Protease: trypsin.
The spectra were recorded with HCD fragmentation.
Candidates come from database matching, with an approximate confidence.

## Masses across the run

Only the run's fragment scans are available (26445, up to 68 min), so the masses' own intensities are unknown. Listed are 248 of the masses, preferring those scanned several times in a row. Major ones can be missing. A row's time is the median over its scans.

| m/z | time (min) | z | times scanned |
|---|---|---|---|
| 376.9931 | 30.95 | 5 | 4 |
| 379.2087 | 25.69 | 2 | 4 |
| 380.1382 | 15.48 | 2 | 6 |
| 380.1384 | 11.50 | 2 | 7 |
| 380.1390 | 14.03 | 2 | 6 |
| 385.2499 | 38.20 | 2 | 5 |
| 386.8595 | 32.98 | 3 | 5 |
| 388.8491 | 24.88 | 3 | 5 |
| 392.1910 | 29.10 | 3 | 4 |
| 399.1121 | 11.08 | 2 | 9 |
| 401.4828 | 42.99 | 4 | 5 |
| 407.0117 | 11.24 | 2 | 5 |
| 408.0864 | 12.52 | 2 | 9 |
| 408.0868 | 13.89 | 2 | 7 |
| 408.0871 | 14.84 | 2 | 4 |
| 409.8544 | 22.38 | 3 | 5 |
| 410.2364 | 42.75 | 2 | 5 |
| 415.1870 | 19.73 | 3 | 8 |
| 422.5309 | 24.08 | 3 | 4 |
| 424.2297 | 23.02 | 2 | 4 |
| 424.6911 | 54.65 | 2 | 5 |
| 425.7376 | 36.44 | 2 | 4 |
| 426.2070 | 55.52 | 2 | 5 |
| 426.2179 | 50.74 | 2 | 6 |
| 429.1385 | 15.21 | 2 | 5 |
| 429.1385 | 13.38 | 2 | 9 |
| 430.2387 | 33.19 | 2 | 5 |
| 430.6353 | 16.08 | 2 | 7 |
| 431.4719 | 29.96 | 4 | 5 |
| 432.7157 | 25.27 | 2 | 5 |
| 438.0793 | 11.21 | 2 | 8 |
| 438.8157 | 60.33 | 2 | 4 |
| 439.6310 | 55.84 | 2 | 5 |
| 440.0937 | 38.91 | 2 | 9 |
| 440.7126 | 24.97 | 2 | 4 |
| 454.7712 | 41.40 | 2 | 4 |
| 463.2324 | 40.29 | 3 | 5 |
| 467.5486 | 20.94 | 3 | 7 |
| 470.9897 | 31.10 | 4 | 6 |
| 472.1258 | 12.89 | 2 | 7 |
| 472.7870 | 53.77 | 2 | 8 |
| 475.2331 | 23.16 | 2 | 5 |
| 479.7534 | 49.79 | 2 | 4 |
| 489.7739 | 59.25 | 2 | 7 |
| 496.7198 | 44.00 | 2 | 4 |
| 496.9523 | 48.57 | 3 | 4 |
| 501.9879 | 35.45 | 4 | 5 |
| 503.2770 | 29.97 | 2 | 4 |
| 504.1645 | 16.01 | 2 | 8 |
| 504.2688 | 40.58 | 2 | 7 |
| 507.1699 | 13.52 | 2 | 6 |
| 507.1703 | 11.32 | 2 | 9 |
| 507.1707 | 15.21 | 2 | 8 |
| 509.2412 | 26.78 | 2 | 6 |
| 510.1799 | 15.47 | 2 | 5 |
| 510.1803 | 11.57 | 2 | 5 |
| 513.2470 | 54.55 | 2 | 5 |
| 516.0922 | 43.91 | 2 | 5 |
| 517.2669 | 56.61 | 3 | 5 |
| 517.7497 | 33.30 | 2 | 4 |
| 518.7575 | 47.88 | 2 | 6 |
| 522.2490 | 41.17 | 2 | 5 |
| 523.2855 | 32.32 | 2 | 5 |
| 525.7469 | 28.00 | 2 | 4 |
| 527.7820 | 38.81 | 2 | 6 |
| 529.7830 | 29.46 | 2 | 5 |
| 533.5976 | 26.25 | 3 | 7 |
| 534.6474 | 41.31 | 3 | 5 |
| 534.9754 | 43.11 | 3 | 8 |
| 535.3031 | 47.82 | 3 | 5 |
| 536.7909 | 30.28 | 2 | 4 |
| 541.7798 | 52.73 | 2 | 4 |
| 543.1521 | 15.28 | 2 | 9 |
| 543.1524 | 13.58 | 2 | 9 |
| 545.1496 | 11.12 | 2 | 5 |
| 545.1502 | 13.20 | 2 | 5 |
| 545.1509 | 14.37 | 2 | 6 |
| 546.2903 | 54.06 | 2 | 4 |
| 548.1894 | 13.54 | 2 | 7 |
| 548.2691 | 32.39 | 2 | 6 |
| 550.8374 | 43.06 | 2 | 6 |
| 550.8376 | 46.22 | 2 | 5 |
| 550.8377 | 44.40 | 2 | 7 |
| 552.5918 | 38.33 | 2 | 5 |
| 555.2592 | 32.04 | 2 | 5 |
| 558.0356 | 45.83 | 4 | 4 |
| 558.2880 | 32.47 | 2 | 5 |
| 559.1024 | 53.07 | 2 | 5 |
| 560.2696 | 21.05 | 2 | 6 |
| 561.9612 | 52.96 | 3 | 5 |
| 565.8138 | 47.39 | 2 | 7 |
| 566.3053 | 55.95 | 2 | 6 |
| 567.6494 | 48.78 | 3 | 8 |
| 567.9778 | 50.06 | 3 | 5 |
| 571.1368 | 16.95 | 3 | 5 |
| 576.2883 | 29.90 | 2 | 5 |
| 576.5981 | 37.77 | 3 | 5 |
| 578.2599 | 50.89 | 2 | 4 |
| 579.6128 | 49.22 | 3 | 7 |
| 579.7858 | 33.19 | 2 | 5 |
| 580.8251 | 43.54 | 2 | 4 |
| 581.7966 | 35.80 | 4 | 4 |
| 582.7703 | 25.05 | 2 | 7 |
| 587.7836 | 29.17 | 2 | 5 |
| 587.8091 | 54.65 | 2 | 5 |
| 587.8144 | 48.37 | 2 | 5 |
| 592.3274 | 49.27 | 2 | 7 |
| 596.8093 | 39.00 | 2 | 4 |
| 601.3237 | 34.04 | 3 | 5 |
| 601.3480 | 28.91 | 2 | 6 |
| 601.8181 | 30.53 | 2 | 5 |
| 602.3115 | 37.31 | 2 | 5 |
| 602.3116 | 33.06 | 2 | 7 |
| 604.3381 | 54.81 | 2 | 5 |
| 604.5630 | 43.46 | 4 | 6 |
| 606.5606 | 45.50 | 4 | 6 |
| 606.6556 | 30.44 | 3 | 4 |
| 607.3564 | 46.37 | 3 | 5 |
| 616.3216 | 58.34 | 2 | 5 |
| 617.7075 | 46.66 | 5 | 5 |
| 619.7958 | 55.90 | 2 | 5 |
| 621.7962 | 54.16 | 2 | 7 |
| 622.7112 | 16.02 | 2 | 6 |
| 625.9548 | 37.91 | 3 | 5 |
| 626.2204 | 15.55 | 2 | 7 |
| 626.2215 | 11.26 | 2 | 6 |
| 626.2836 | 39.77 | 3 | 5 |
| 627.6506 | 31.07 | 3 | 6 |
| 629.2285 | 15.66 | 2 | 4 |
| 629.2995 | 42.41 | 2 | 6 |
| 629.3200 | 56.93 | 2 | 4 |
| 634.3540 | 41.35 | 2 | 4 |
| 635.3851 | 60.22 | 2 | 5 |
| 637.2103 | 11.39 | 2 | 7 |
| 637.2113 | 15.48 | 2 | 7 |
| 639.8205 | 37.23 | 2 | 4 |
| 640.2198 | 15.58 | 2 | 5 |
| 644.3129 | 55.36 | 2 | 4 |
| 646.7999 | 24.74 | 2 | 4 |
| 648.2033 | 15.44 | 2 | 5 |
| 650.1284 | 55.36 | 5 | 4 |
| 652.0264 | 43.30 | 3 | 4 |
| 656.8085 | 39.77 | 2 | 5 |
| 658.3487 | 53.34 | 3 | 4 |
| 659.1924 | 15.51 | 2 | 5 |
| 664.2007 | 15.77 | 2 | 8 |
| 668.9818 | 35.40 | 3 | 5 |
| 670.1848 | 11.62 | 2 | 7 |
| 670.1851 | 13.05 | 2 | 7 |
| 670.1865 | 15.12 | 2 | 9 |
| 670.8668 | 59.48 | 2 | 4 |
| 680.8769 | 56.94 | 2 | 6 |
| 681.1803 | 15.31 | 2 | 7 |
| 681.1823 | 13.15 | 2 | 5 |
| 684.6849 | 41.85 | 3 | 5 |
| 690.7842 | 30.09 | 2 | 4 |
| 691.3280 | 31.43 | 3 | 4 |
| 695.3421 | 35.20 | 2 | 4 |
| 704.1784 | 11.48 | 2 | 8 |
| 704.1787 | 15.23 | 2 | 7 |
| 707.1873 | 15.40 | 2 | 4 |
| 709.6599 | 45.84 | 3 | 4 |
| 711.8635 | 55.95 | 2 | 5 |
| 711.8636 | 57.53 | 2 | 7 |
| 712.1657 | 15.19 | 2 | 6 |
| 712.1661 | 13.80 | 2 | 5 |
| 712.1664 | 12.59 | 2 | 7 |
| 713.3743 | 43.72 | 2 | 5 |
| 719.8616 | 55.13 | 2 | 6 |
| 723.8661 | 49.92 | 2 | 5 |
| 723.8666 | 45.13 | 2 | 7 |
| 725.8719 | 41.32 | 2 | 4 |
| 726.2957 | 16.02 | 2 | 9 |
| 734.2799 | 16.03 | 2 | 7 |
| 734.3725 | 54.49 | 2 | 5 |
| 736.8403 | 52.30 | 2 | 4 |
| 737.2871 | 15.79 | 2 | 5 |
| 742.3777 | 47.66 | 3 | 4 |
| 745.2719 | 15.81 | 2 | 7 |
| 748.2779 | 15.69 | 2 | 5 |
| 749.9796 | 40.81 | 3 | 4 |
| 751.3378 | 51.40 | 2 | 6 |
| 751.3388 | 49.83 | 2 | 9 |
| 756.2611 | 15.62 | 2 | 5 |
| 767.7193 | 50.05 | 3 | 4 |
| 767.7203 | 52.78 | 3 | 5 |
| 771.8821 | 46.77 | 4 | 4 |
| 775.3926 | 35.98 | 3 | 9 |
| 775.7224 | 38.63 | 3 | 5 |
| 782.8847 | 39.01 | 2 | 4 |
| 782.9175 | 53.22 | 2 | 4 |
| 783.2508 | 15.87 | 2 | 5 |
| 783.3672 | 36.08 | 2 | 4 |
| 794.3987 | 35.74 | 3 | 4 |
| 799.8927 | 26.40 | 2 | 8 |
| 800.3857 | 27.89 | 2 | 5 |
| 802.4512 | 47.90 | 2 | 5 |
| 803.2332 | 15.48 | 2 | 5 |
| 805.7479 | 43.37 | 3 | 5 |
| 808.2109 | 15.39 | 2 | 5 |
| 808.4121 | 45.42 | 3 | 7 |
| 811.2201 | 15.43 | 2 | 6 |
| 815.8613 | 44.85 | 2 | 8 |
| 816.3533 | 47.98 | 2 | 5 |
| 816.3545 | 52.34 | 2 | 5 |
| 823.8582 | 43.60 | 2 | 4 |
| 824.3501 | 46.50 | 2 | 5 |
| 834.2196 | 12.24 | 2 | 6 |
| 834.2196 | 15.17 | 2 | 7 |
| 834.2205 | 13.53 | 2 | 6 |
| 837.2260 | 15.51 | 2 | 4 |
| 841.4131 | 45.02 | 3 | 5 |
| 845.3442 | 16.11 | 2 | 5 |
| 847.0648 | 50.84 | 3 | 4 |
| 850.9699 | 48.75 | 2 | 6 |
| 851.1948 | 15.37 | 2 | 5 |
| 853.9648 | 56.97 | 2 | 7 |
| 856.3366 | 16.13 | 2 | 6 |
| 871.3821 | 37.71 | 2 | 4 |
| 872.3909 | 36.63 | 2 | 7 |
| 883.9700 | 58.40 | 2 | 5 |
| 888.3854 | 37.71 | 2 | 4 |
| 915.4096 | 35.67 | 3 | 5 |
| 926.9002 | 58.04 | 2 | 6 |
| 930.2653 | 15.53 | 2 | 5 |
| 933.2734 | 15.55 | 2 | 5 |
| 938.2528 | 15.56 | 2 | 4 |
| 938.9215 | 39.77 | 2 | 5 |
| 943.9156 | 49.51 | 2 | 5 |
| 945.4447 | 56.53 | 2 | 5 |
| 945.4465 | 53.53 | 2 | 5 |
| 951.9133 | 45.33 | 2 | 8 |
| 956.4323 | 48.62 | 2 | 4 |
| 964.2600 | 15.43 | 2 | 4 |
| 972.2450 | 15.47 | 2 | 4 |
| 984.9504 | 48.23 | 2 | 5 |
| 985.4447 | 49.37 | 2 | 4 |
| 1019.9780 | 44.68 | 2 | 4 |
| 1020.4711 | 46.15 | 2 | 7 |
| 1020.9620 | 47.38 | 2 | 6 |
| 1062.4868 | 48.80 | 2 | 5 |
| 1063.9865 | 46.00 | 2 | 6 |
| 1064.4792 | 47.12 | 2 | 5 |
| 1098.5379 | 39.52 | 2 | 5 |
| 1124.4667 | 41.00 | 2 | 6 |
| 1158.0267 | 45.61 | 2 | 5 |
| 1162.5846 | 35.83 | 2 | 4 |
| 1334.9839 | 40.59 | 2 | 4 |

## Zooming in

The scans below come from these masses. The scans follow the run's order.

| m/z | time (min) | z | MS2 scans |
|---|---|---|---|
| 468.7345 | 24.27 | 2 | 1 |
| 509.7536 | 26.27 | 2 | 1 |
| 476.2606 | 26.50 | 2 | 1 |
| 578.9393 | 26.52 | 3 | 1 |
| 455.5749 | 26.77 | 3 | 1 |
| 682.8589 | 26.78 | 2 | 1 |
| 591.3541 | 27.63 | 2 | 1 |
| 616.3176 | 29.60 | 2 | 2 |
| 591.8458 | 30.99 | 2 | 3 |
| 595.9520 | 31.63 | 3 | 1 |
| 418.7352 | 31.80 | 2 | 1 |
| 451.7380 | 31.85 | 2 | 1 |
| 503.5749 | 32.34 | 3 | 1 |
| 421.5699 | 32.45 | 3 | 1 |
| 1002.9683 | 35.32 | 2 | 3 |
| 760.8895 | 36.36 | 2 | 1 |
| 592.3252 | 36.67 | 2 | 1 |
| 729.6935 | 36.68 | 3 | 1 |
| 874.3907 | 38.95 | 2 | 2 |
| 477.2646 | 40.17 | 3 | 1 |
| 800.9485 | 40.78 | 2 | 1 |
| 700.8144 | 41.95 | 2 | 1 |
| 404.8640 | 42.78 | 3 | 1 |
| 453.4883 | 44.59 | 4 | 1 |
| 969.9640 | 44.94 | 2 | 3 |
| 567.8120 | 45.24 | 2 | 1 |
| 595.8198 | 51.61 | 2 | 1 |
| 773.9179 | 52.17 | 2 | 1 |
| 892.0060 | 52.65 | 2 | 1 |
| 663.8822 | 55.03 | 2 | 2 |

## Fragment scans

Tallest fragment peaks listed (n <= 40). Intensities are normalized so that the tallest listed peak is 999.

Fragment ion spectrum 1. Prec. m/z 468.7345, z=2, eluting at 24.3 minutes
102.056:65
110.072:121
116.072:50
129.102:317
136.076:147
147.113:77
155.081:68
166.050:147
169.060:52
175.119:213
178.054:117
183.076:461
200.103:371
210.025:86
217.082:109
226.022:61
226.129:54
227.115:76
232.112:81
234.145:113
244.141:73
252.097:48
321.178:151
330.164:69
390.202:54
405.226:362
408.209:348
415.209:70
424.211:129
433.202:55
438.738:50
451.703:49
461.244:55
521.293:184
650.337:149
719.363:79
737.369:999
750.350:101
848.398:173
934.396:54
Assignment: AQSEISSSK
Confidence: 99%
Peaks accounted for:
m/z 102.056: imm. E
m/z 129.102: y1-H2O
m/z 147.113: y1
m/z 183.076: b2-NH3
m/z 200.103: b2
m/z 217.082: SE internal
m/z 234.145: y2
m/z 321.178: y3
m/z 330.164: SEI internal
m/z 390.202: y4-H2O
m/z 408.209: y4
m/z 424.211: y8-H2O(2+)
m/z 521.293: y5
m/z 650.337: y6
m/z 719.363: y7-H2O
m/z 737.369: y7
m/z 848.398: y8-NH3

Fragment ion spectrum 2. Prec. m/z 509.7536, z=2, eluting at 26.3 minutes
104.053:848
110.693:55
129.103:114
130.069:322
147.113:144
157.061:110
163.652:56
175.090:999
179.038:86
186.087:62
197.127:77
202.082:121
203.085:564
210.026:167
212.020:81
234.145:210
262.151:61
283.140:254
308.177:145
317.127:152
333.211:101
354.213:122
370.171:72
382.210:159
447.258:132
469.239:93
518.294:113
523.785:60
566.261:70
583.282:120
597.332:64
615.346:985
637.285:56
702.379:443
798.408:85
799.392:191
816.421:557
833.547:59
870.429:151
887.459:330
Assignment: MANSPANVSK
Confidence: 99%
Peaks accounted for:
m/z 104.053: imm. M
m/z 129.103: y1-H2O
m/z 147.113: y1
m/z 175.090: a2
m/z 186.087: AN internal
m/z 202.082: NS internal
m/z 203.085: b2
m/z 234.145: y2
m/z 283.140: PAN internal
m/z 308.177: y6(2+)
m/z 317.127: b3
m/z 333.211: y3
m/z 370.171: ANSP internal
m/z 382.210: PANV internal
m/z 447.258: y4
m/z 469.239: PANVS internal
m/z 518.294: y5
m/z 597.332: y6-H2O
m/z 615.346: y6
m/z 702.379: y7
m/z 798.408: y8-H2O
m/z 799.392: y8-NH3
m/z 816.421: y8
m/z 870.429: y9-NH3
m/z 887.459: y9

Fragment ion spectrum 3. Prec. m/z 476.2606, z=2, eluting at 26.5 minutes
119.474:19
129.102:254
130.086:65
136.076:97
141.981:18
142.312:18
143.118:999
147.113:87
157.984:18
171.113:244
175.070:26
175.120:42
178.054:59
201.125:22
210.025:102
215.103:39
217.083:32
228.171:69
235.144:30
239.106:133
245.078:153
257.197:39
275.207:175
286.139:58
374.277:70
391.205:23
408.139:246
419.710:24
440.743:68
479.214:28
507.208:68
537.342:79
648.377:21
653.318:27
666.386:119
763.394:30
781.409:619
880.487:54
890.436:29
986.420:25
Assignment: AVDEYVKK
Confidence: 99%
Peaks accounted for:
m/z 129.102: y1-H2O
m/z 130.086: y1-NH3
m/z 136.076: imm. Y
m/z 143.118: a2
m/z 147.113: y1
m/z 171.113: b2
m/z 215.103: VD internal
m/z 217.083: DE-CO internal
m/z 228.171: VK internal
m/z 245.078: DE internal
m/z 257.197: y2-H2O
m/z 275.207: y2
m/z 286.139: b3
m/z 374.277: y3
m/z 391.205: y6(2+)
m/z 408.139: DEY internal
m/z 440.743: y7(2+)
m/z 507.208: VDEY internal
m/z 537.342: y4
m/z 648.377: y5-H2O
m/z 666.386: y5
m/z 763.394: y6-H2O
m/z 781.409: y6
m/z 880.487: y7

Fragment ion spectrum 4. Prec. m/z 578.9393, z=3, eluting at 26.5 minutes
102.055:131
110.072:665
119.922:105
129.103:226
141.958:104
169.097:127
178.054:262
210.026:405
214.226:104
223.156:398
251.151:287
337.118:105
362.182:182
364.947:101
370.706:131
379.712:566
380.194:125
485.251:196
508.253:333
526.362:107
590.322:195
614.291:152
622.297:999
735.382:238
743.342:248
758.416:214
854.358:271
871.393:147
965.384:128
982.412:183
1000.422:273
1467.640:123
Assignment: HIEQNIEQEEHSNK
Confidence: 99%
Peaks accounted for:
m/z 102.055: imm. E
m/z 110.072: imm. H
m/z 129.103: y1-H2O
m/z 223.156: a2
m/z 251.151: b2
m/z 362.182: b3-H2O
m/z 380.194: b3
m/z 485.251: y4
m/z 508.253: b4
m/z 614.291: y5
m/z 622.297: b5
m/z 735.382: b6
m/z 871.393: y7
m/z 1467.640: y12-NH3

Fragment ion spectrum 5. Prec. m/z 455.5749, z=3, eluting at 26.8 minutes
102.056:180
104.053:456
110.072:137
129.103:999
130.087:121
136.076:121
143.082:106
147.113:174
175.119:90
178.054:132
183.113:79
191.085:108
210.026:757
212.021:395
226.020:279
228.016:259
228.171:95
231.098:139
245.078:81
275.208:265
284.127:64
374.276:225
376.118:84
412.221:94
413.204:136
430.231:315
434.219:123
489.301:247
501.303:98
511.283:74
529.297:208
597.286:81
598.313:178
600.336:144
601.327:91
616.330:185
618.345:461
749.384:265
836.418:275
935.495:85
Assignment: KATEVSMEDVKK
Confidence: 99%
Peaks accounted for:
m/z 102.056: imm. E
m/z 104.053: imm. M
m/z 129.103: y1-H2O
m/z 130.087: y1-NH3
m/z 147.113: y1
m/z 183.113: b2-NH3
m/z 228.171: VK internal
m/z 231.098: TE internal
m/z 245.078: ED internal
m/z 275.208: y2
m/z 374.276: y3
m/z 376.118: MED internal
m/z 412.221: b4-H2O
m/z 413.204: b4-NH3
m/z 430.231: b4
m/z 489.301: y4
m/z 501.303: a5
m/z 511.283: b5-H2O
m/z 529.297: b5
m/z 598.313: b6-H2O
m/z 600.336: y5-H2O
m/z 601.327: y5-NH3
m/z 616.330: b6
m/z 618.345: y5
m/z 749.384: y6
m/z 836.418: y7
m/z 935.495: y8

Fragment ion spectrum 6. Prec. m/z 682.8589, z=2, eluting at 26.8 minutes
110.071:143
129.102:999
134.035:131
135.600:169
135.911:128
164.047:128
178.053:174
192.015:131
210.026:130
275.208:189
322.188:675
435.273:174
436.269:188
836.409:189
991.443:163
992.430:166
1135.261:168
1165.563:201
Assignment: KATEVSMEDVKK
Confidence: 90%
Peaks accounted for:
m/z 129.102: y1-H2O
m/z 275.208: y2
m/z 836.409: y7
m/z 991.443: b9
m/z 1165.563: y10

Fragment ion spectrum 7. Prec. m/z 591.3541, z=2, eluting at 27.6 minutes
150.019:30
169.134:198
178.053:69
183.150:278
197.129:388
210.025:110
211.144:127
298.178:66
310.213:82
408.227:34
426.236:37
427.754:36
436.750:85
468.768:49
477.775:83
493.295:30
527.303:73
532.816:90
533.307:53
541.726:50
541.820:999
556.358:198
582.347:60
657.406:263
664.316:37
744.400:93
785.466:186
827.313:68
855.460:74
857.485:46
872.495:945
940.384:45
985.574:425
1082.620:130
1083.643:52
Assignment: VPISQTGPVRK
Confidence: 99%
Peaks accounted for:
m/z 169.134: a2
m/z 183.150: PI-CO internal
m/z 197.129: b2
m/z 211.144: PI internal
m/z 298.178: PIS internal
m/z 310.213: b3
m/z 426.236: PISQ internal
m/z 436.750: y8(2+)
m/z 493.295: y9(2+)
m/z 532.816: y10-H2O(2+)
m/z 533.307: y10-NH3(2+)
m/z 541.820: y10(2+)
m/z 556.358: y5
m/z 582.347: precursor-H2O(2+)
m/z 657.406: y6
m/z 785.466: y7
m/z 855.460: y8-NH3
m/z 872.495: y8
m/z 985.574: y9
m/z 1082.620: y10

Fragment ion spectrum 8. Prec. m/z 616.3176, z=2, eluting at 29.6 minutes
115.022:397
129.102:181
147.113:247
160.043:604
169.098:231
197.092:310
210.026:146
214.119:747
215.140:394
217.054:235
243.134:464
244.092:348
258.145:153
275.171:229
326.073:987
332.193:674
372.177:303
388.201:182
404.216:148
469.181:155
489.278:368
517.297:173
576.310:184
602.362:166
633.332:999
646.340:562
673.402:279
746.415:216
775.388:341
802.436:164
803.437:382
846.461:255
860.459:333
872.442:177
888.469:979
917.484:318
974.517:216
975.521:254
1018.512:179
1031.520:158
Assignment: VNESEAIR[Deamidated]NAK
Confidence: 90%
Peaks accounted for:
m/z 129.102: y1-H2O
m/z 147.113: y1
m/z 197.092: b2-NH3
m/z 214.119: b2
m/z 332.193: y3
m/z 489.278: y4
m/z 602.362: y5
m/z 673.402: y6
m/z 802.436: y7
m/z 872.442: y8-NH3
m/z 1018.512: y9

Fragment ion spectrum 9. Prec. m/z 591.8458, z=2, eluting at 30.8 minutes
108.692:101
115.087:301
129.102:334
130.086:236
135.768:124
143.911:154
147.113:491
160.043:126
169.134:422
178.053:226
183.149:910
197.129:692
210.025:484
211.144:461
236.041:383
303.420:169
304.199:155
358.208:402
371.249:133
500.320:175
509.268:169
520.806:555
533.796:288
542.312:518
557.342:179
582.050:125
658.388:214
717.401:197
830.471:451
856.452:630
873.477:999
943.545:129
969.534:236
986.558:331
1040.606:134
Relative to scan 7, this peptide measures about 0.98 Da heavier. Shared peaks include scan 7's b2. Shifted by that mass, divided by the ion's charge: scan 7's y5 to 557.342, y6 to 658.388, y8 to 873.477, y9 to 986.558, y10(2+) to 542.312.
Assignment: VPISQTGPVR[Deamidated]K
Confidence: 90%
Peaks accounted for:
m/z 129.102: y1-H2O
m/z 130.086: y1-NH3
m/z 147.113: y1
m/z 169.134: a2
m/z 183.149: PI-CO internal
m/z 197.129: b2
m/z 211.144: PI internal
m/z 304.199: y2
m/z 500.320: y4
m/z 533.796: y10-NH3(2+)
m/z 542.312: y10(2+)
m/z 557.342: y5
m/z 658.388: y6
m/z 856.452: y8-NH3
m/z 873.477: y8
m/z 969.534: y9-NH3
m/z 986.558: y9

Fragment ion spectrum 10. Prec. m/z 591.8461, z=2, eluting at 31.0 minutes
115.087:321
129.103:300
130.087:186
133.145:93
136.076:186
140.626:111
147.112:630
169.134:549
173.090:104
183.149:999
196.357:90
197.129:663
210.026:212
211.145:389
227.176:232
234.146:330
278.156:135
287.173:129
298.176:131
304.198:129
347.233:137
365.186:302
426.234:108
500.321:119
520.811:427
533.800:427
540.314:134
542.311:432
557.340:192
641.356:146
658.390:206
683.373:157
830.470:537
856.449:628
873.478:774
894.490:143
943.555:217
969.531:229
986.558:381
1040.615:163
Same precursor as scan 9 and at about the same time. Shared peaks include that scan's y1, y2, y4, y5, y6, y8, y9 and y10(2+).
Assignment: VPISQTGPVR[Deamidated]K
Confidence: 90%
Peaks accounted for:
m/z 129.103: y1-H2O
m/z 130.087: y1-NH3
m/z 147.112: y1
m/z 169.134: a2
m/z 183.149: PI-CO internal
m/z 197.129: b2
m/z 211.145: PI internal
m/z 287.173: y2-NH3
m/z 298.176: PIS internal
m/z 304.198: y2
m/z 426.234: PISQ internal
m/z 500.321: y4
m/z 533.800: y10-NH3(2+)
m/z 540.314: y5-NH3
m/z 542.311: y10(2+)
m/z 557.340: y5
m/z 641.356: y6-NH3
m/z 658.390: y6
m/z 683.373: b7
m/z 856.449: y8-NH3
m/z 873.478: y8
m/z 969.531: y9-NH3
m/z 986.558: y9

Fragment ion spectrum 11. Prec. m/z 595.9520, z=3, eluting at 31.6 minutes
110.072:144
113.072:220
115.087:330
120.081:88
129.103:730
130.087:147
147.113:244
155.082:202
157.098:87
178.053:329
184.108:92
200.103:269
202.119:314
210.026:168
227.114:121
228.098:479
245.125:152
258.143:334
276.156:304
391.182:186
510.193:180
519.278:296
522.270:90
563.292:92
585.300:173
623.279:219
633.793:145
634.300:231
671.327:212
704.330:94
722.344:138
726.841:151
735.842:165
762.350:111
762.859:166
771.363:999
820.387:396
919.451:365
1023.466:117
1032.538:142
Assignment: SRAEGDHLVWDKDEK as its M+1 isotope
Confidence: 90%
Peaks accounted for:
m/z 110.072: imm. H
m/z 129.103: y1-H2O
m/z 130.087: y1-NH3
m/z 147.113: y1
m/z 227.114: b2-NH3
m/z 258.143: y2-H2O
m/z 276.156: y2
m/z 391.182: y3
m/z 519.278: y4
m/z 585.300: y9(2+)
m/z 633.793: b11(2+)
m/z 634.300: y5
m/z 671.327: y11(2+)
m/z 726.841: y12-H2O(2+)
m/z 735.842: y12(2+)
m/z 762.350: y13-H2O(2+)
m/z 762.859: y13-NH3(2+)
m/z 771.363: y13(2+)
m/z 820.387: y6
m/z 919.451: y7
m/z 1032.538: y8

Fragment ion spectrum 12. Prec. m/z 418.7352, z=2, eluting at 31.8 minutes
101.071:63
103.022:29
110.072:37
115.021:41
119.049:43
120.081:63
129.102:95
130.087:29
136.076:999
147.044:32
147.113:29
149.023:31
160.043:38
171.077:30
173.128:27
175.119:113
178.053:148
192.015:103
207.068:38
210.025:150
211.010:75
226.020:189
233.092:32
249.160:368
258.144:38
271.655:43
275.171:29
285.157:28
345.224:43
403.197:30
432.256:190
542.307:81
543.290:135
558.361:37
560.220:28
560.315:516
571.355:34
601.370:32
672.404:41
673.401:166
Assignment: YLQSGLR
Confidence: 99%
Peaks accounted for:
m/z 101.071: imm. Q
m/z 136.076: imm. Y
m/z 175.119: y1
m/z 249.160: a2
m/z 258.144: SGL internal
m/z 271.655: y5-H2O(2+)
m/z 345.224: y3
m/z 432.256: y4
m/z 542.307: y5-H2O
m/z 543.290: y5-NH3
m/z 560.315: y5
m/z 673.401: y6

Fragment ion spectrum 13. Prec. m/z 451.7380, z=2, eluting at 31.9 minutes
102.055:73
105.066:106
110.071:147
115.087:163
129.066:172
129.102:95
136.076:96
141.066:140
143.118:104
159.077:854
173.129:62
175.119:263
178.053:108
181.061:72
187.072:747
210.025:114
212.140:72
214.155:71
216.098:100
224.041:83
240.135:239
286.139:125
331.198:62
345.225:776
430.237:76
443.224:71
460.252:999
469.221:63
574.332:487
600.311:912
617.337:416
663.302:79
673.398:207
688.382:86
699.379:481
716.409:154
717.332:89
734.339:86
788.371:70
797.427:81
Assignment: DAVR[Deamidated]DGLR
Confidence: 90%
Peaks accounted for:
m/z 159.077: a2
m/z 175.119: y1
m/z 187.072: b2
m/z 286.139: b3
m/z 345.225: y3
m/z 443.224: b4
m/z 460.252: y4
m/z 600.311: y5-NH3
m/z 617.337: y5
m/z 699.379: y6-NH3
m/z 716.409: y6

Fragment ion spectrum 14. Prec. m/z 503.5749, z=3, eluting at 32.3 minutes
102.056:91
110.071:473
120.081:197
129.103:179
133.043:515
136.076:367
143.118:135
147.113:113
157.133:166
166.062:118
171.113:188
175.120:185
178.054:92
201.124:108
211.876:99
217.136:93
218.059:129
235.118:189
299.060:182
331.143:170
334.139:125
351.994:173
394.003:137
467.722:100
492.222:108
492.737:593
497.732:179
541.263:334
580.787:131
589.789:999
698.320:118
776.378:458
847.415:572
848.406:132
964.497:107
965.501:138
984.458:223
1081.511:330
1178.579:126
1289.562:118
Assignment: LGC[Carbamidomethyl]PPHAGGGIGMER
Confidence: 99%
Peaks accounted for:
m/z 102.056: imm. E
m/z 110.071: imm. H
m/z 133.043: imm. C(cam)
m/z 143.118: a2
m/z 171.113: b2
m/z 175.120: y1
m/z 218.059: GC[Carbamidomethyl] internal
m/z 235.118: PH internal
m/z 331.143: b3
m/z 492.222: y4
m/z 492.737: y10(2+)
m/z 541.263: y11(2+)
m/z 580.787: y12-H2O(2+)
m/z 589.789: y12(2+)
m/z 698.320: y14(2+)
m/z 776.378: y8
m/z 847.415: y9
m/z 984.458: y10
m/z 1081.511: y11
m/z 1178.579: y12

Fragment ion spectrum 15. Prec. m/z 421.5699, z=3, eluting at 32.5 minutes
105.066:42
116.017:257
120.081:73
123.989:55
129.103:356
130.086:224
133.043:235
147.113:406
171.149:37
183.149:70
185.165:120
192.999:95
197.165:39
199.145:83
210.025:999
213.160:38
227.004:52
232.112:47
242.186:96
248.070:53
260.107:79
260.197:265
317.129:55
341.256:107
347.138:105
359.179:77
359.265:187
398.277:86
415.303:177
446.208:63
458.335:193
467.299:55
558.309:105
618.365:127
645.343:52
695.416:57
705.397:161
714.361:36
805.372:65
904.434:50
Assignment: KIVGC[Carbamidomethyl]SC[Carbamidomethyl]VVIK
Confidence: 99%
Peaks accounted for:
m/z 129.103: y1-H2O
m/z 130.086: y1-NH3
m/z 133.043: imm. C(cam)
m/z 147.113: y1
m/z 242.186: b2
m/z 260.197: y2
m/z 317.129: VGC[Carbamidomethyl] internal
m/z 341.256: b3
m/z 347.138: SC[Carbamidomethyl]V internal
m/z 359.265: y3
m/z 398.277: b4
m/z 446.208: SC[Carbamidomethyl]VV internal
m/z 458.335: y4
m/z 558.309: b5
m/z 618.365: y5
m/z 645.343: b6
m/z 705.397: y6
m/z 805.372: b7
m/z 904.434: b8

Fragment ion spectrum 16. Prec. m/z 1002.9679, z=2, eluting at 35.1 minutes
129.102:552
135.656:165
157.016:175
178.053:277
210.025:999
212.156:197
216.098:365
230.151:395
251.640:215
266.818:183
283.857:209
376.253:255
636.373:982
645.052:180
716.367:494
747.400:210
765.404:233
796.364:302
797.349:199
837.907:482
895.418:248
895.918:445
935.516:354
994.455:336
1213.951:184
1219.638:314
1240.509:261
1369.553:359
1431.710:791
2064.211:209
Assignment: SQN[Deamidated]GGEPDFHAVEPYTKK
Confidence: 90%
Peaks accounted for:
m/z 129.102: y1-H2O
m/z 216.098: b2
m/z 230.151: TK internal
m/z 376.253: y3
m/z 636.373: y5
m/z 716.367: y12(2+)
m/z 747.400: y6-H2O
m/z 765.404: y6
m/z 837.907: y15(2+)
m/z 895.418: y16(2+)
m/z 895.918: y16(2+) 13C
m/z 935.516: y8
m/z 994.455: precursor-NH3(2+)
m/z 1219.638: y10
m/z 1240.509: b12
m/z 1369.553: b13
m/z 1431.710: y12

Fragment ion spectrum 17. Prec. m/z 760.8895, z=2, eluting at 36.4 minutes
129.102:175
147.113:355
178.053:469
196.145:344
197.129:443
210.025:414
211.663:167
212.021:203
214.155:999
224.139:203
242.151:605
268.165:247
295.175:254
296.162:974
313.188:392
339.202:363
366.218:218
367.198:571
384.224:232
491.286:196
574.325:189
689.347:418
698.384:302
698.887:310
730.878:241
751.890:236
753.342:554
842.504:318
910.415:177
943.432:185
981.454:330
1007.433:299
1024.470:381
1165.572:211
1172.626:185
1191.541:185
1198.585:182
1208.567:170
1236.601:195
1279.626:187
Assignment: QLAALNR[Deamidated]DM[Oxidation]GSSIK
Confidence: 90%
Peaks accounted for:
m/z 129.102: y1-H2O
m/z 147.113: y1
m/z 214.155: a2
m/z 224.139: b2-H2O
m/z 242.151: b2
m/z 295.175: b3-H2O
m/z 296.162: b3-NH3
m/z 313.188: b3
m/z 366.218: b4-H2O
m/z 367.198: b4-NH3
m/z 384.224: b4
m/z 491.286: y5
m/z 689.347: y7-CH4SO
m/z 751.890: precursor-H2O(2+)
m/z 753.342: y7
m/z 910.415: y8
m/z 1007.433: y9-NH3
m/z 1024.470: y9
m/z 1279.626: y12

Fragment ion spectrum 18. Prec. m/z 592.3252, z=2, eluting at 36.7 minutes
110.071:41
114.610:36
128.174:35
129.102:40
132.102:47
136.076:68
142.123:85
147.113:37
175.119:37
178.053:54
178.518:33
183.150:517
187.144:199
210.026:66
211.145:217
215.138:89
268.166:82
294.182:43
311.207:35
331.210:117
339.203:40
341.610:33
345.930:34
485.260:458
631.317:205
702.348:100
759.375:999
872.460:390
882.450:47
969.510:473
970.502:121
Assignment: ITPLGAGQDVGR
Confidence: 99%
Peaks accounted for:
m/z 175.119: y1
m/z 183.150: PL-CO internal
m/z 187.144: a2
m/z 211.145: PL internal
m/z 215.138: b2
m/z 268.166: PLG internal
m/z 294.182: b3-H2O
m/z 331.210: y3
m/z 339.203: PLGA internal
m/z 485.260: y10(2+)
m/z 631.317: y6
m/z 702.348: y7
m/z 759.375: y8
m/z 872.460: y9
m/z 969.510: y10

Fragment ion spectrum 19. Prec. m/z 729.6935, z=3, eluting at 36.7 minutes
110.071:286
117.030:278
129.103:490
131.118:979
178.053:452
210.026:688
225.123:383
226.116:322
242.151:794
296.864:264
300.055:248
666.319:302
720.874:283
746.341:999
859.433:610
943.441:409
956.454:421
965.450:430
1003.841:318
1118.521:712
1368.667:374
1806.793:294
Assignment: LQQ[Deamidated]RYEHLC[Carbamidomethyl]VINEQNNK
Confidence: 75%
Alternatives: LQQRYEHLC[Carbamidomethyl]VINEQNNK as its M+1 isotope (10%)
A deamidated peptide is hard to tell from a heavier isotope of the unmodified one.
Peaks accounted for, taking the likeliest candidate:
m/z 110.071: imm. H
m/z 129.103: y1-H2O
m/z 225.123: b2-NH3
m/z 242.151: b2
m/z 746.341: y6
m/z 859.433: y7
m/z 956.454: b7
m/z 1118.521: y9
m/z 1368.667: y11

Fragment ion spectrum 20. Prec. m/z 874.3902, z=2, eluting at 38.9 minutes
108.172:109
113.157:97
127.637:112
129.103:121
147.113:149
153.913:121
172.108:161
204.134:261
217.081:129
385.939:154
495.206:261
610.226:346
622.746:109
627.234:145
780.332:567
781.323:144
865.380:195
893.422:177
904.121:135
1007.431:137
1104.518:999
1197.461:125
Assignment: QASENNPNLGIDC[Carbamidomethyl]MGK
Confidence: 90%
Peaks accounted for:
m/z 129.103: y1-H2O
m/z 147.113: y1
m/z 172.108: a2
m/z 204.134: y2
m/z 217.081: SE internal
m/z 495.206: y4
m/z 610.226: y5
m/z 627.234: b6-NH3
m/z 780.332: y7
m/z 865.380: precursor-H2O(2+)
m/z 893.422: y8
m/z 1104.518: y10

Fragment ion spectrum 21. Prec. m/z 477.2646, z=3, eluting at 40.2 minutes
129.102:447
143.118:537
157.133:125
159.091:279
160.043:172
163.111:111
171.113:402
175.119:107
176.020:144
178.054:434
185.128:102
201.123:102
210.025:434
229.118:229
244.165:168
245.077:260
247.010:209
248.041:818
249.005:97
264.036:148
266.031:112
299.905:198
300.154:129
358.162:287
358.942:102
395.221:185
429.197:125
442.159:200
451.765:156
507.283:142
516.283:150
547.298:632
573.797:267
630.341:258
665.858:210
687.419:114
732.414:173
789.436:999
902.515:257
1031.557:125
Assignment: VALDEIGGKPFQR
Confidence: 99%
Peaks accounted for:
m/z 143.118: a2
m/z 157.133: AL-CO internal
m/z 171.113: b2
m/z 175.119: y1
m/z 185.128: AL internal
m/z 201.123: LD-CO internal
m/z 229.118: LD internal
m/z 245.077: DE internal
m/z 300.154: ALD internal
m/z 358.162: LDE internal
m/z 395.221: y7(2+)
m/z 429.197: ALDE internal
m/z 451.765: y8(2+)
m/z 507.283: y9-H2O(2+)
m/z 516.283: y9(2+)
m/z 547.298: y4
m/z 573.797: y10(2+)
m/z 630.341: y11(2+)
m/z 665.858: y12(2+)
m/z 732.414: y6
m/z 789.436: y7
m/z 902.515: y8
m/z 1031.557: y9

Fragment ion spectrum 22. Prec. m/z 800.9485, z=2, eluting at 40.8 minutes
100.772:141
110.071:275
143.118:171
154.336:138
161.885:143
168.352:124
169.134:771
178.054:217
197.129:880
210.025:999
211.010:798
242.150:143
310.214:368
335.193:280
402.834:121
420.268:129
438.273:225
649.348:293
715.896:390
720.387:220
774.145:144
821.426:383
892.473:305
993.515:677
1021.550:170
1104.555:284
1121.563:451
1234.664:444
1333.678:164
Assignment: AVPVLQTATASQVTSK
Confidence: 99%
Peaks accounted for:
m/z 143.118: a2
m/z 169.134: VP-CO internal
m/z 197.129: VP internal
m/z 242.150: LQ internal
m/z 310.214: PVL internal
m/z 335.193: y3
m/z 438.273: PVLQ internal
m/z 649.348: y6
m/z 715.896: y14(2+)
m/z 720.387: y7
m/z 821.426: y8
m/z 892.473: y9
m/z 993.515: y10
m/z 1021.550: b11-H2O
m/z 1104.555: y11-NH3
m/z 1121.563: y11
m/z 1234.664: y12

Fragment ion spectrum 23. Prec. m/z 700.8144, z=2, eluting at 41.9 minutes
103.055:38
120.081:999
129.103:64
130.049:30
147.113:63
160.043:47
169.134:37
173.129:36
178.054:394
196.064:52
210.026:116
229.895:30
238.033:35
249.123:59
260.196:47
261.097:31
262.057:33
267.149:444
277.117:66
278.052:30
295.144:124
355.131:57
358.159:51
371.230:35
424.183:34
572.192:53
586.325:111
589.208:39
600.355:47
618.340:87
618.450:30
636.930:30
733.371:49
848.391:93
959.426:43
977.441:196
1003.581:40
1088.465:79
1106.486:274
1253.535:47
Assignment: FFEEDDTQELK
Confidence: 99%
Peaks accounted for:
m/z 120.081: imm. F
m/z 129.103: y1-H2O
m/z 147.113: y1
m/z 249.123: FE-CO internal
m/z 260.196: y2
m/z 267.149: a2
m/z 277.117: FE internal
m/z 295.144: b2
m/z 371.230: y3-H2O
m/z 424.183: b3
m/z 618.340: y5
m/z 733.371: y6
m/z 848.391: y7
m/z 959.426: y8-H2O
m/z 977.441: y8
m/z 1088.465: y9-H2O
m/z 1106.486: y9
m/z 1253.535: y10

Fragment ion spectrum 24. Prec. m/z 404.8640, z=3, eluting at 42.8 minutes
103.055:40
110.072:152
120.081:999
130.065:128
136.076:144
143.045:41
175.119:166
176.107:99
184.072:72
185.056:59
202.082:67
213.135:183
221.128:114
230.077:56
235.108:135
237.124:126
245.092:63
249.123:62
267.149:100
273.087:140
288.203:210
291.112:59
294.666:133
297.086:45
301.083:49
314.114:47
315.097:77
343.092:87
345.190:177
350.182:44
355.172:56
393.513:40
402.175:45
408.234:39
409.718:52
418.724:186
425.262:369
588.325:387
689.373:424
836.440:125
Assignment: NDFFTYHIR
Confidence: 99%
Peaks accounted for:
m/z 110.072: imm. H
m/z 120.081: imm. F
m/z 136.076: imm. Y
m/z 175.119: y1
m/z 202.082: a2
m/z 213.135: y3(2+)
m/z 221.128: FT-CO internal
m/z 230.077: b2
m/z 249.123: FT internal
m/z 288.203: y2
m/z 294.666: y4(2+)
m/z 345.190: y5(2+)
m/z 402.175: TYH internal
m/z 408.234: y3-NH3
m/z 409.718: y6-H2O(2+)
m/z 418.724: y6(2+)
m/z 425.262: y3
m/z 588.325: y4
m/z 689.373: y5
m/z 836.440: y6

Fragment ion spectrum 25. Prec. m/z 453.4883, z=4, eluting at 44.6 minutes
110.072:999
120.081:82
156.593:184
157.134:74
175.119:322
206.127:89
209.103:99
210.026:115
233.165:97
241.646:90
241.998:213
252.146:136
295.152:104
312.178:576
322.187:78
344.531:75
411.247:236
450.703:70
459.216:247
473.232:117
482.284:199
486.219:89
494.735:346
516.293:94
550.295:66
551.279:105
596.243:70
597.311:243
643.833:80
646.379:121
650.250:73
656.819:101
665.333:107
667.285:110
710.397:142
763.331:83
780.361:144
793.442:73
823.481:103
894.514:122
Assignment: HR[Deamidated]DDAALHALLDAVHR
Confidence: 80%
Peaks accounted for:
m/z 110.072: imm. H
m/z 156.593: y2(2+)
m/z 175.119: y1
m/z 206.127: y3(2+)
m/z 209.103: HA internal
m/z 241.646: y4(2+)
m/z 295.152: b2
m/z 312.178: y2
m/z 322.187: ALH internal
m/z 344.531: y9(3+)
m/z 411.247: y3
m/z 450.703: b8-NH3(2+)
m/z 459.216: b8(2+)
m/z 482.284: y4
m/z 486.219: b9-NH3(2+)
m/z 494.735: b9(2+)
m/z 516.293: y9(2+)
m/z 551.279: b10(2+)
m/z 596.243: b5
m/z 597.311: y5
m/z 650.250: b6-NH3
m/z 656.819: b12-NH3(2+)
m/z 665.333: b12(2+)
m/z 667.285: b6
m/z 710.397: y6
m/z 780.361: b7
m/z 823.481: y7
m/z 894.514: y8

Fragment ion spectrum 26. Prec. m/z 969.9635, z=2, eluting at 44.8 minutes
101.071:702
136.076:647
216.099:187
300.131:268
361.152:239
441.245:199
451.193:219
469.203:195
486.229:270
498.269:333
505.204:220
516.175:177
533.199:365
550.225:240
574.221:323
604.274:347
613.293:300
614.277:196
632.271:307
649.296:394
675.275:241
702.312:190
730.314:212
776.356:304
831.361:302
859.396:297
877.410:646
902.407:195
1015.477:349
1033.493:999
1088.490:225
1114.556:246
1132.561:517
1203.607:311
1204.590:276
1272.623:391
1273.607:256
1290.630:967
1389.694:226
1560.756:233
Assignment: YSQGNVSAVGVTYDGHTAL
Confidence: 99%
Peaks accounted for:
m/z 101.071: imm. Q
m/z 136.076: imm. Y
m/z 216.099: SQ internal
m/z 300.131: QGN internal
m/z 361.152: b3-H2O
m/z 441.245: y4
m/z 498.269: y5
m/z 533.199: b5-NH3
m/z 550.225: b5
m/z 613.293: y6
m/z 632.271: b6-NH3
m/z 649.296: b6
m/z 776.356: y7
m/z 859.396: y8-H2O
m/z 877.410: y8
m/z 1015.477: y10-H2O
m/z 1033.493: y10
m/z 1114.556: y11-H2O
m/z 1132.561: y11
m/z 1203.607: y12
m/z 1272.623: y13-H2O
m/z 1290.630: y13
m/z 1389.694: y14
m/z 1560.756: y16

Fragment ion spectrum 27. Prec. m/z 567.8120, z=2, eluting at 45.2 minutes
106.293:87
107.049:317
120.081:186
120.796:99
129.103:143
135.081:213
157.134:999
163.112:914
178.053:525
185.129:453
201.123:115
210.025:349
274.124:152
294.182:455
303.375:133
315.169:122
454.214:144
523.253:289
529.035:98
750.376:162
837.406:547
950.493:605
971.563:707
Assignment: AILSNINDFK
Confidence: 99%
Peaks accounted for:
m/z 120.081: imm. F
m/z 129.103: y1-H2O
m/z 157.134: a2
m/z 185.129: b2
m/z 201.123: LS internal
m/z 294.182: y2
m/z 315.169: LSN internal
m/z 523.253: y4
m/z 750.376: y6
m/z 837.406: y7
m/z 950.493: y8

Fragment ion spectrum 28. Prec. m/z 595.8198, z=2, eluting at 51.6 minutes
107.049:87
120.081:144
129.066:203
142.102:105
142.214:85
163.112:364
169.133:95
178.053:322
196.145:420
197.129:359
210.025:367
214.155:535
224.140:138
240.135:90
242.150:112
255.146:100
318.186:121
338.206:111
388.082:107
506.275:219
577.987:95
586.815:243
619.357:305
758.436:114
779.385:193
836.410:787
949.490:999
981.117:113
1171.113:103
Assignment: QILGC[Carbamidomethyl]LFSPR
Confidence: 99%
Peaks accounted for:
m/z 120.081: imm. F
m/z 214.155: a2
m/z 224.140: b2-H2O
m/z 242.150: b2
m/z 255.146: y2-NH3
m/z 338.206: b3-NH3
m/z 506.275: y4
m/z 586.815: precursor-H2O(2+)
m/z 619.357: y5
m/z 779.385: y6
m/z 836.410: y7
m/z 949.490: y8

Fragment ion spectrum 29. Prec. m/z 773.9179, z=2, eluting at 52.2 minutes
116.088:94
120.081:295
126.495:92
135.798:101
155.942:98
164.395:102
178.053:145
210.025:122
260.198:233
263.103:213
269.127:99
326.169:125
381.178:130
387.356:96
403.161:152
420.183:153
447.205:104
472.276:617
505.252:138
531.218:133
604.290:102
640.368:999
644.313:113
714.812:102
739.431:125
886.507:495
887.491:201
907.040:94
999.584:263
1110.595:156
Assignment: FDRQ[Deamidated]IFVPAPDIK
Confidence: 90%
Peaks accounted for:
m/z 120.081: imm. F
m/z 260.198: y2
m/z 263.103: b2
m/z 326.169: PDI internal
m/z 381.178: PAPD internal
m/z 472.276: y4
m/z 531.218: b4-NH3
m/z 640.368: y6
m/z 644.313: b11(2+)
m/z 739.431: y7
m/z 886.507: y8
m/z 999.584: y9

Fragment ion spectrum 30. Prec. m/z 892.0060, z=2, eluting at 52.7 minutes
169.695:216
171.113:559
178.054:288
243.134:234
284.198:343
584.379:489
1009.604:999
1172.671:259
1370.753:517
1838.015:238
Assignment: VALEPTYPSQLPQLVK
Confidence: 90%
Peaks accounted for:
m/z 171.113: b2
m/z 243.134: LE internal
m/z 284.198: b3
m/z 584.379: y5
m/z 1009.604: y9
m/z 1172.671: y10
m/z 1370.753: y12

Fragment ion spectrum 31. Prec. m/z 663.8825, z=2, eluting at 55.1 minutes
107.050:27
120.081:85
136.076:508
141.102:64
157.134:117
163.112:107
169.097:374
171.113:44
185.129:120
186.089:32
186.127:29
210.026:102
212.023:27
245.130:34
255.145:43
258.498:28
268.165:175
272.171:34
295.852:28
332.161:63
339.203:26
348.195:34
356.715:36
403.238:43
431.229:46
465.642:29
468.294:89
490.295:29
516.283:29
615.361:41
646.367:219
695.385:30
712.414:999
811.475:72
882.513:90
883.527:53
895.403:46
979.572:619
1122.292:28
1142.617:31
Assignment: ALYPAVPFPVPR
Confidence: 99%
Peaks accounted for:
m/z 120.081: imm. F
m/z 136.076: imm. Y
m/z 141.102: PA-CO internal
m/z 157.134: a2
m/z 169.097: PA internal
m/z 171.113: AV internal
m/z 185.129: b2
m/z 245.130: PF internal
m/z 255.145: y2-NH3
m/z 268.165: PAV internal
m/z 272.171: y2
m/z 332.161: YPA internal
m/z 348.195: b3
m/z 356.715: y6(2+)
m/z 431.229: YPAV internal
m/z 468.294: y4
m/z 490.295: y9(2+)
m/z 516.283: b5
m/z 615.361: b6
m/z 695.385: y6-NH3
m/z 712.414: b7
m/z 811.475: y7
m/z 882.513: y8
m/z 979.572: y9
m/z 1142.617: y10

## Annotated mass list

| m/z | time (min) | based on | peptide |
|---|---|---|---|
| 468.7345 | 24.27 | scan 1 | AQSEISSSK |
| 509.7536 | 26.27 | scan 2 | MANSPANVSK |
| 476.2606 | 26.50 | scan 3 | AVDEYVKK |
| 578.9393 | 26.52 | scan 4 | HIEQNIEQEEHSNK |
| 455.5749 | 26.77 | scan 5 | KATEVSMEDVKK |
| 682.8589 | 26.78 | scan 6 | KATEVSMEDVKK |
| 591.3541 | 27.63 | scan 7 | VPISQTGPVRK |
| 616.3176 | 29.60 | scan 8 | VNESEAIR[Deamidated]NAK |
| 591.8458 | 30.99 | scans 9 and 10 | VPISQTGPVR[Deamidated]K |
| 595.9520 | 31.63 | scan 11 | SRAEGDHLVWDKDEK as its M+1 isotope |
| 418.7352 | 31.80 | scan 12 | YLQSGLR |
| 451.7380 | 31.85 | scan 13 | DAVR[Deamidated]DGLR |
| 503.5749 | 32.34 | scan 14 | LGC[Carbamidomethyl]PPHAGGGIGMER |
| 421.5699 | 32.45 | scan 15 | KIVGC[Carbamidomethyl]SC[Carbamidomethyl]VVIK |
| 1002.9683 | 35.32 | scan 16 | SQN[Deamidated]GGEPDFHAVEPYTKK |
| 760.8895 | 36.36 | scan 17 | QLAALNR[Deamidated]DM[Oxidation]GSSIK |
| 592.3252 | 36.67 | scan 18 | ITPLGAGQDVGR |
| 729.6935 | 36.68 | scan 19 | LQQ[Deamidated]RYEHLC[Carbamidomethyl]VINEQNNK (uncertain) |
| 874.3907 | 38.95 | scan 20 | QASENNPNLGIDC[Carbamidomethyl]MGK |
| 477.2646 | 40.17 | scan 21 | VALDEIGGKPFQR |
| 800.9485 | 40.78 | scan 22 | AVPVLQTATASQVTSK |
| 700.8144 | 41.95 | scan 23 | FFEEDDTQELK |
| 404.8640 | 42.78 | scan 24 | NDFFTYHIR |
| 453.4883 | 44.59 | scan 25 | HR[Deamidated]DDAALHALLDAVHR (uncertain) |
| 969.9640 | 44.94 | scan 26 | YSQGNVSAVGVTYDGHTAL |
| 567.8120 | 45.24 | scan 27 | AILSNINDFK |
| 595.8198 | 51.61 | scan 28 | QILGC[Carbamidomethyl]LFSPR |
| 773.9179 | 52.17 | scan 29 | FDRQ[Deamidated]IFVPAPDIK |
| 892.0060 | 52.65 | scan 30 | VALEPTYPSQLPQLVK |
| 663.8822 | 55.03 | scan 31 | ALYPAVPFPVPR |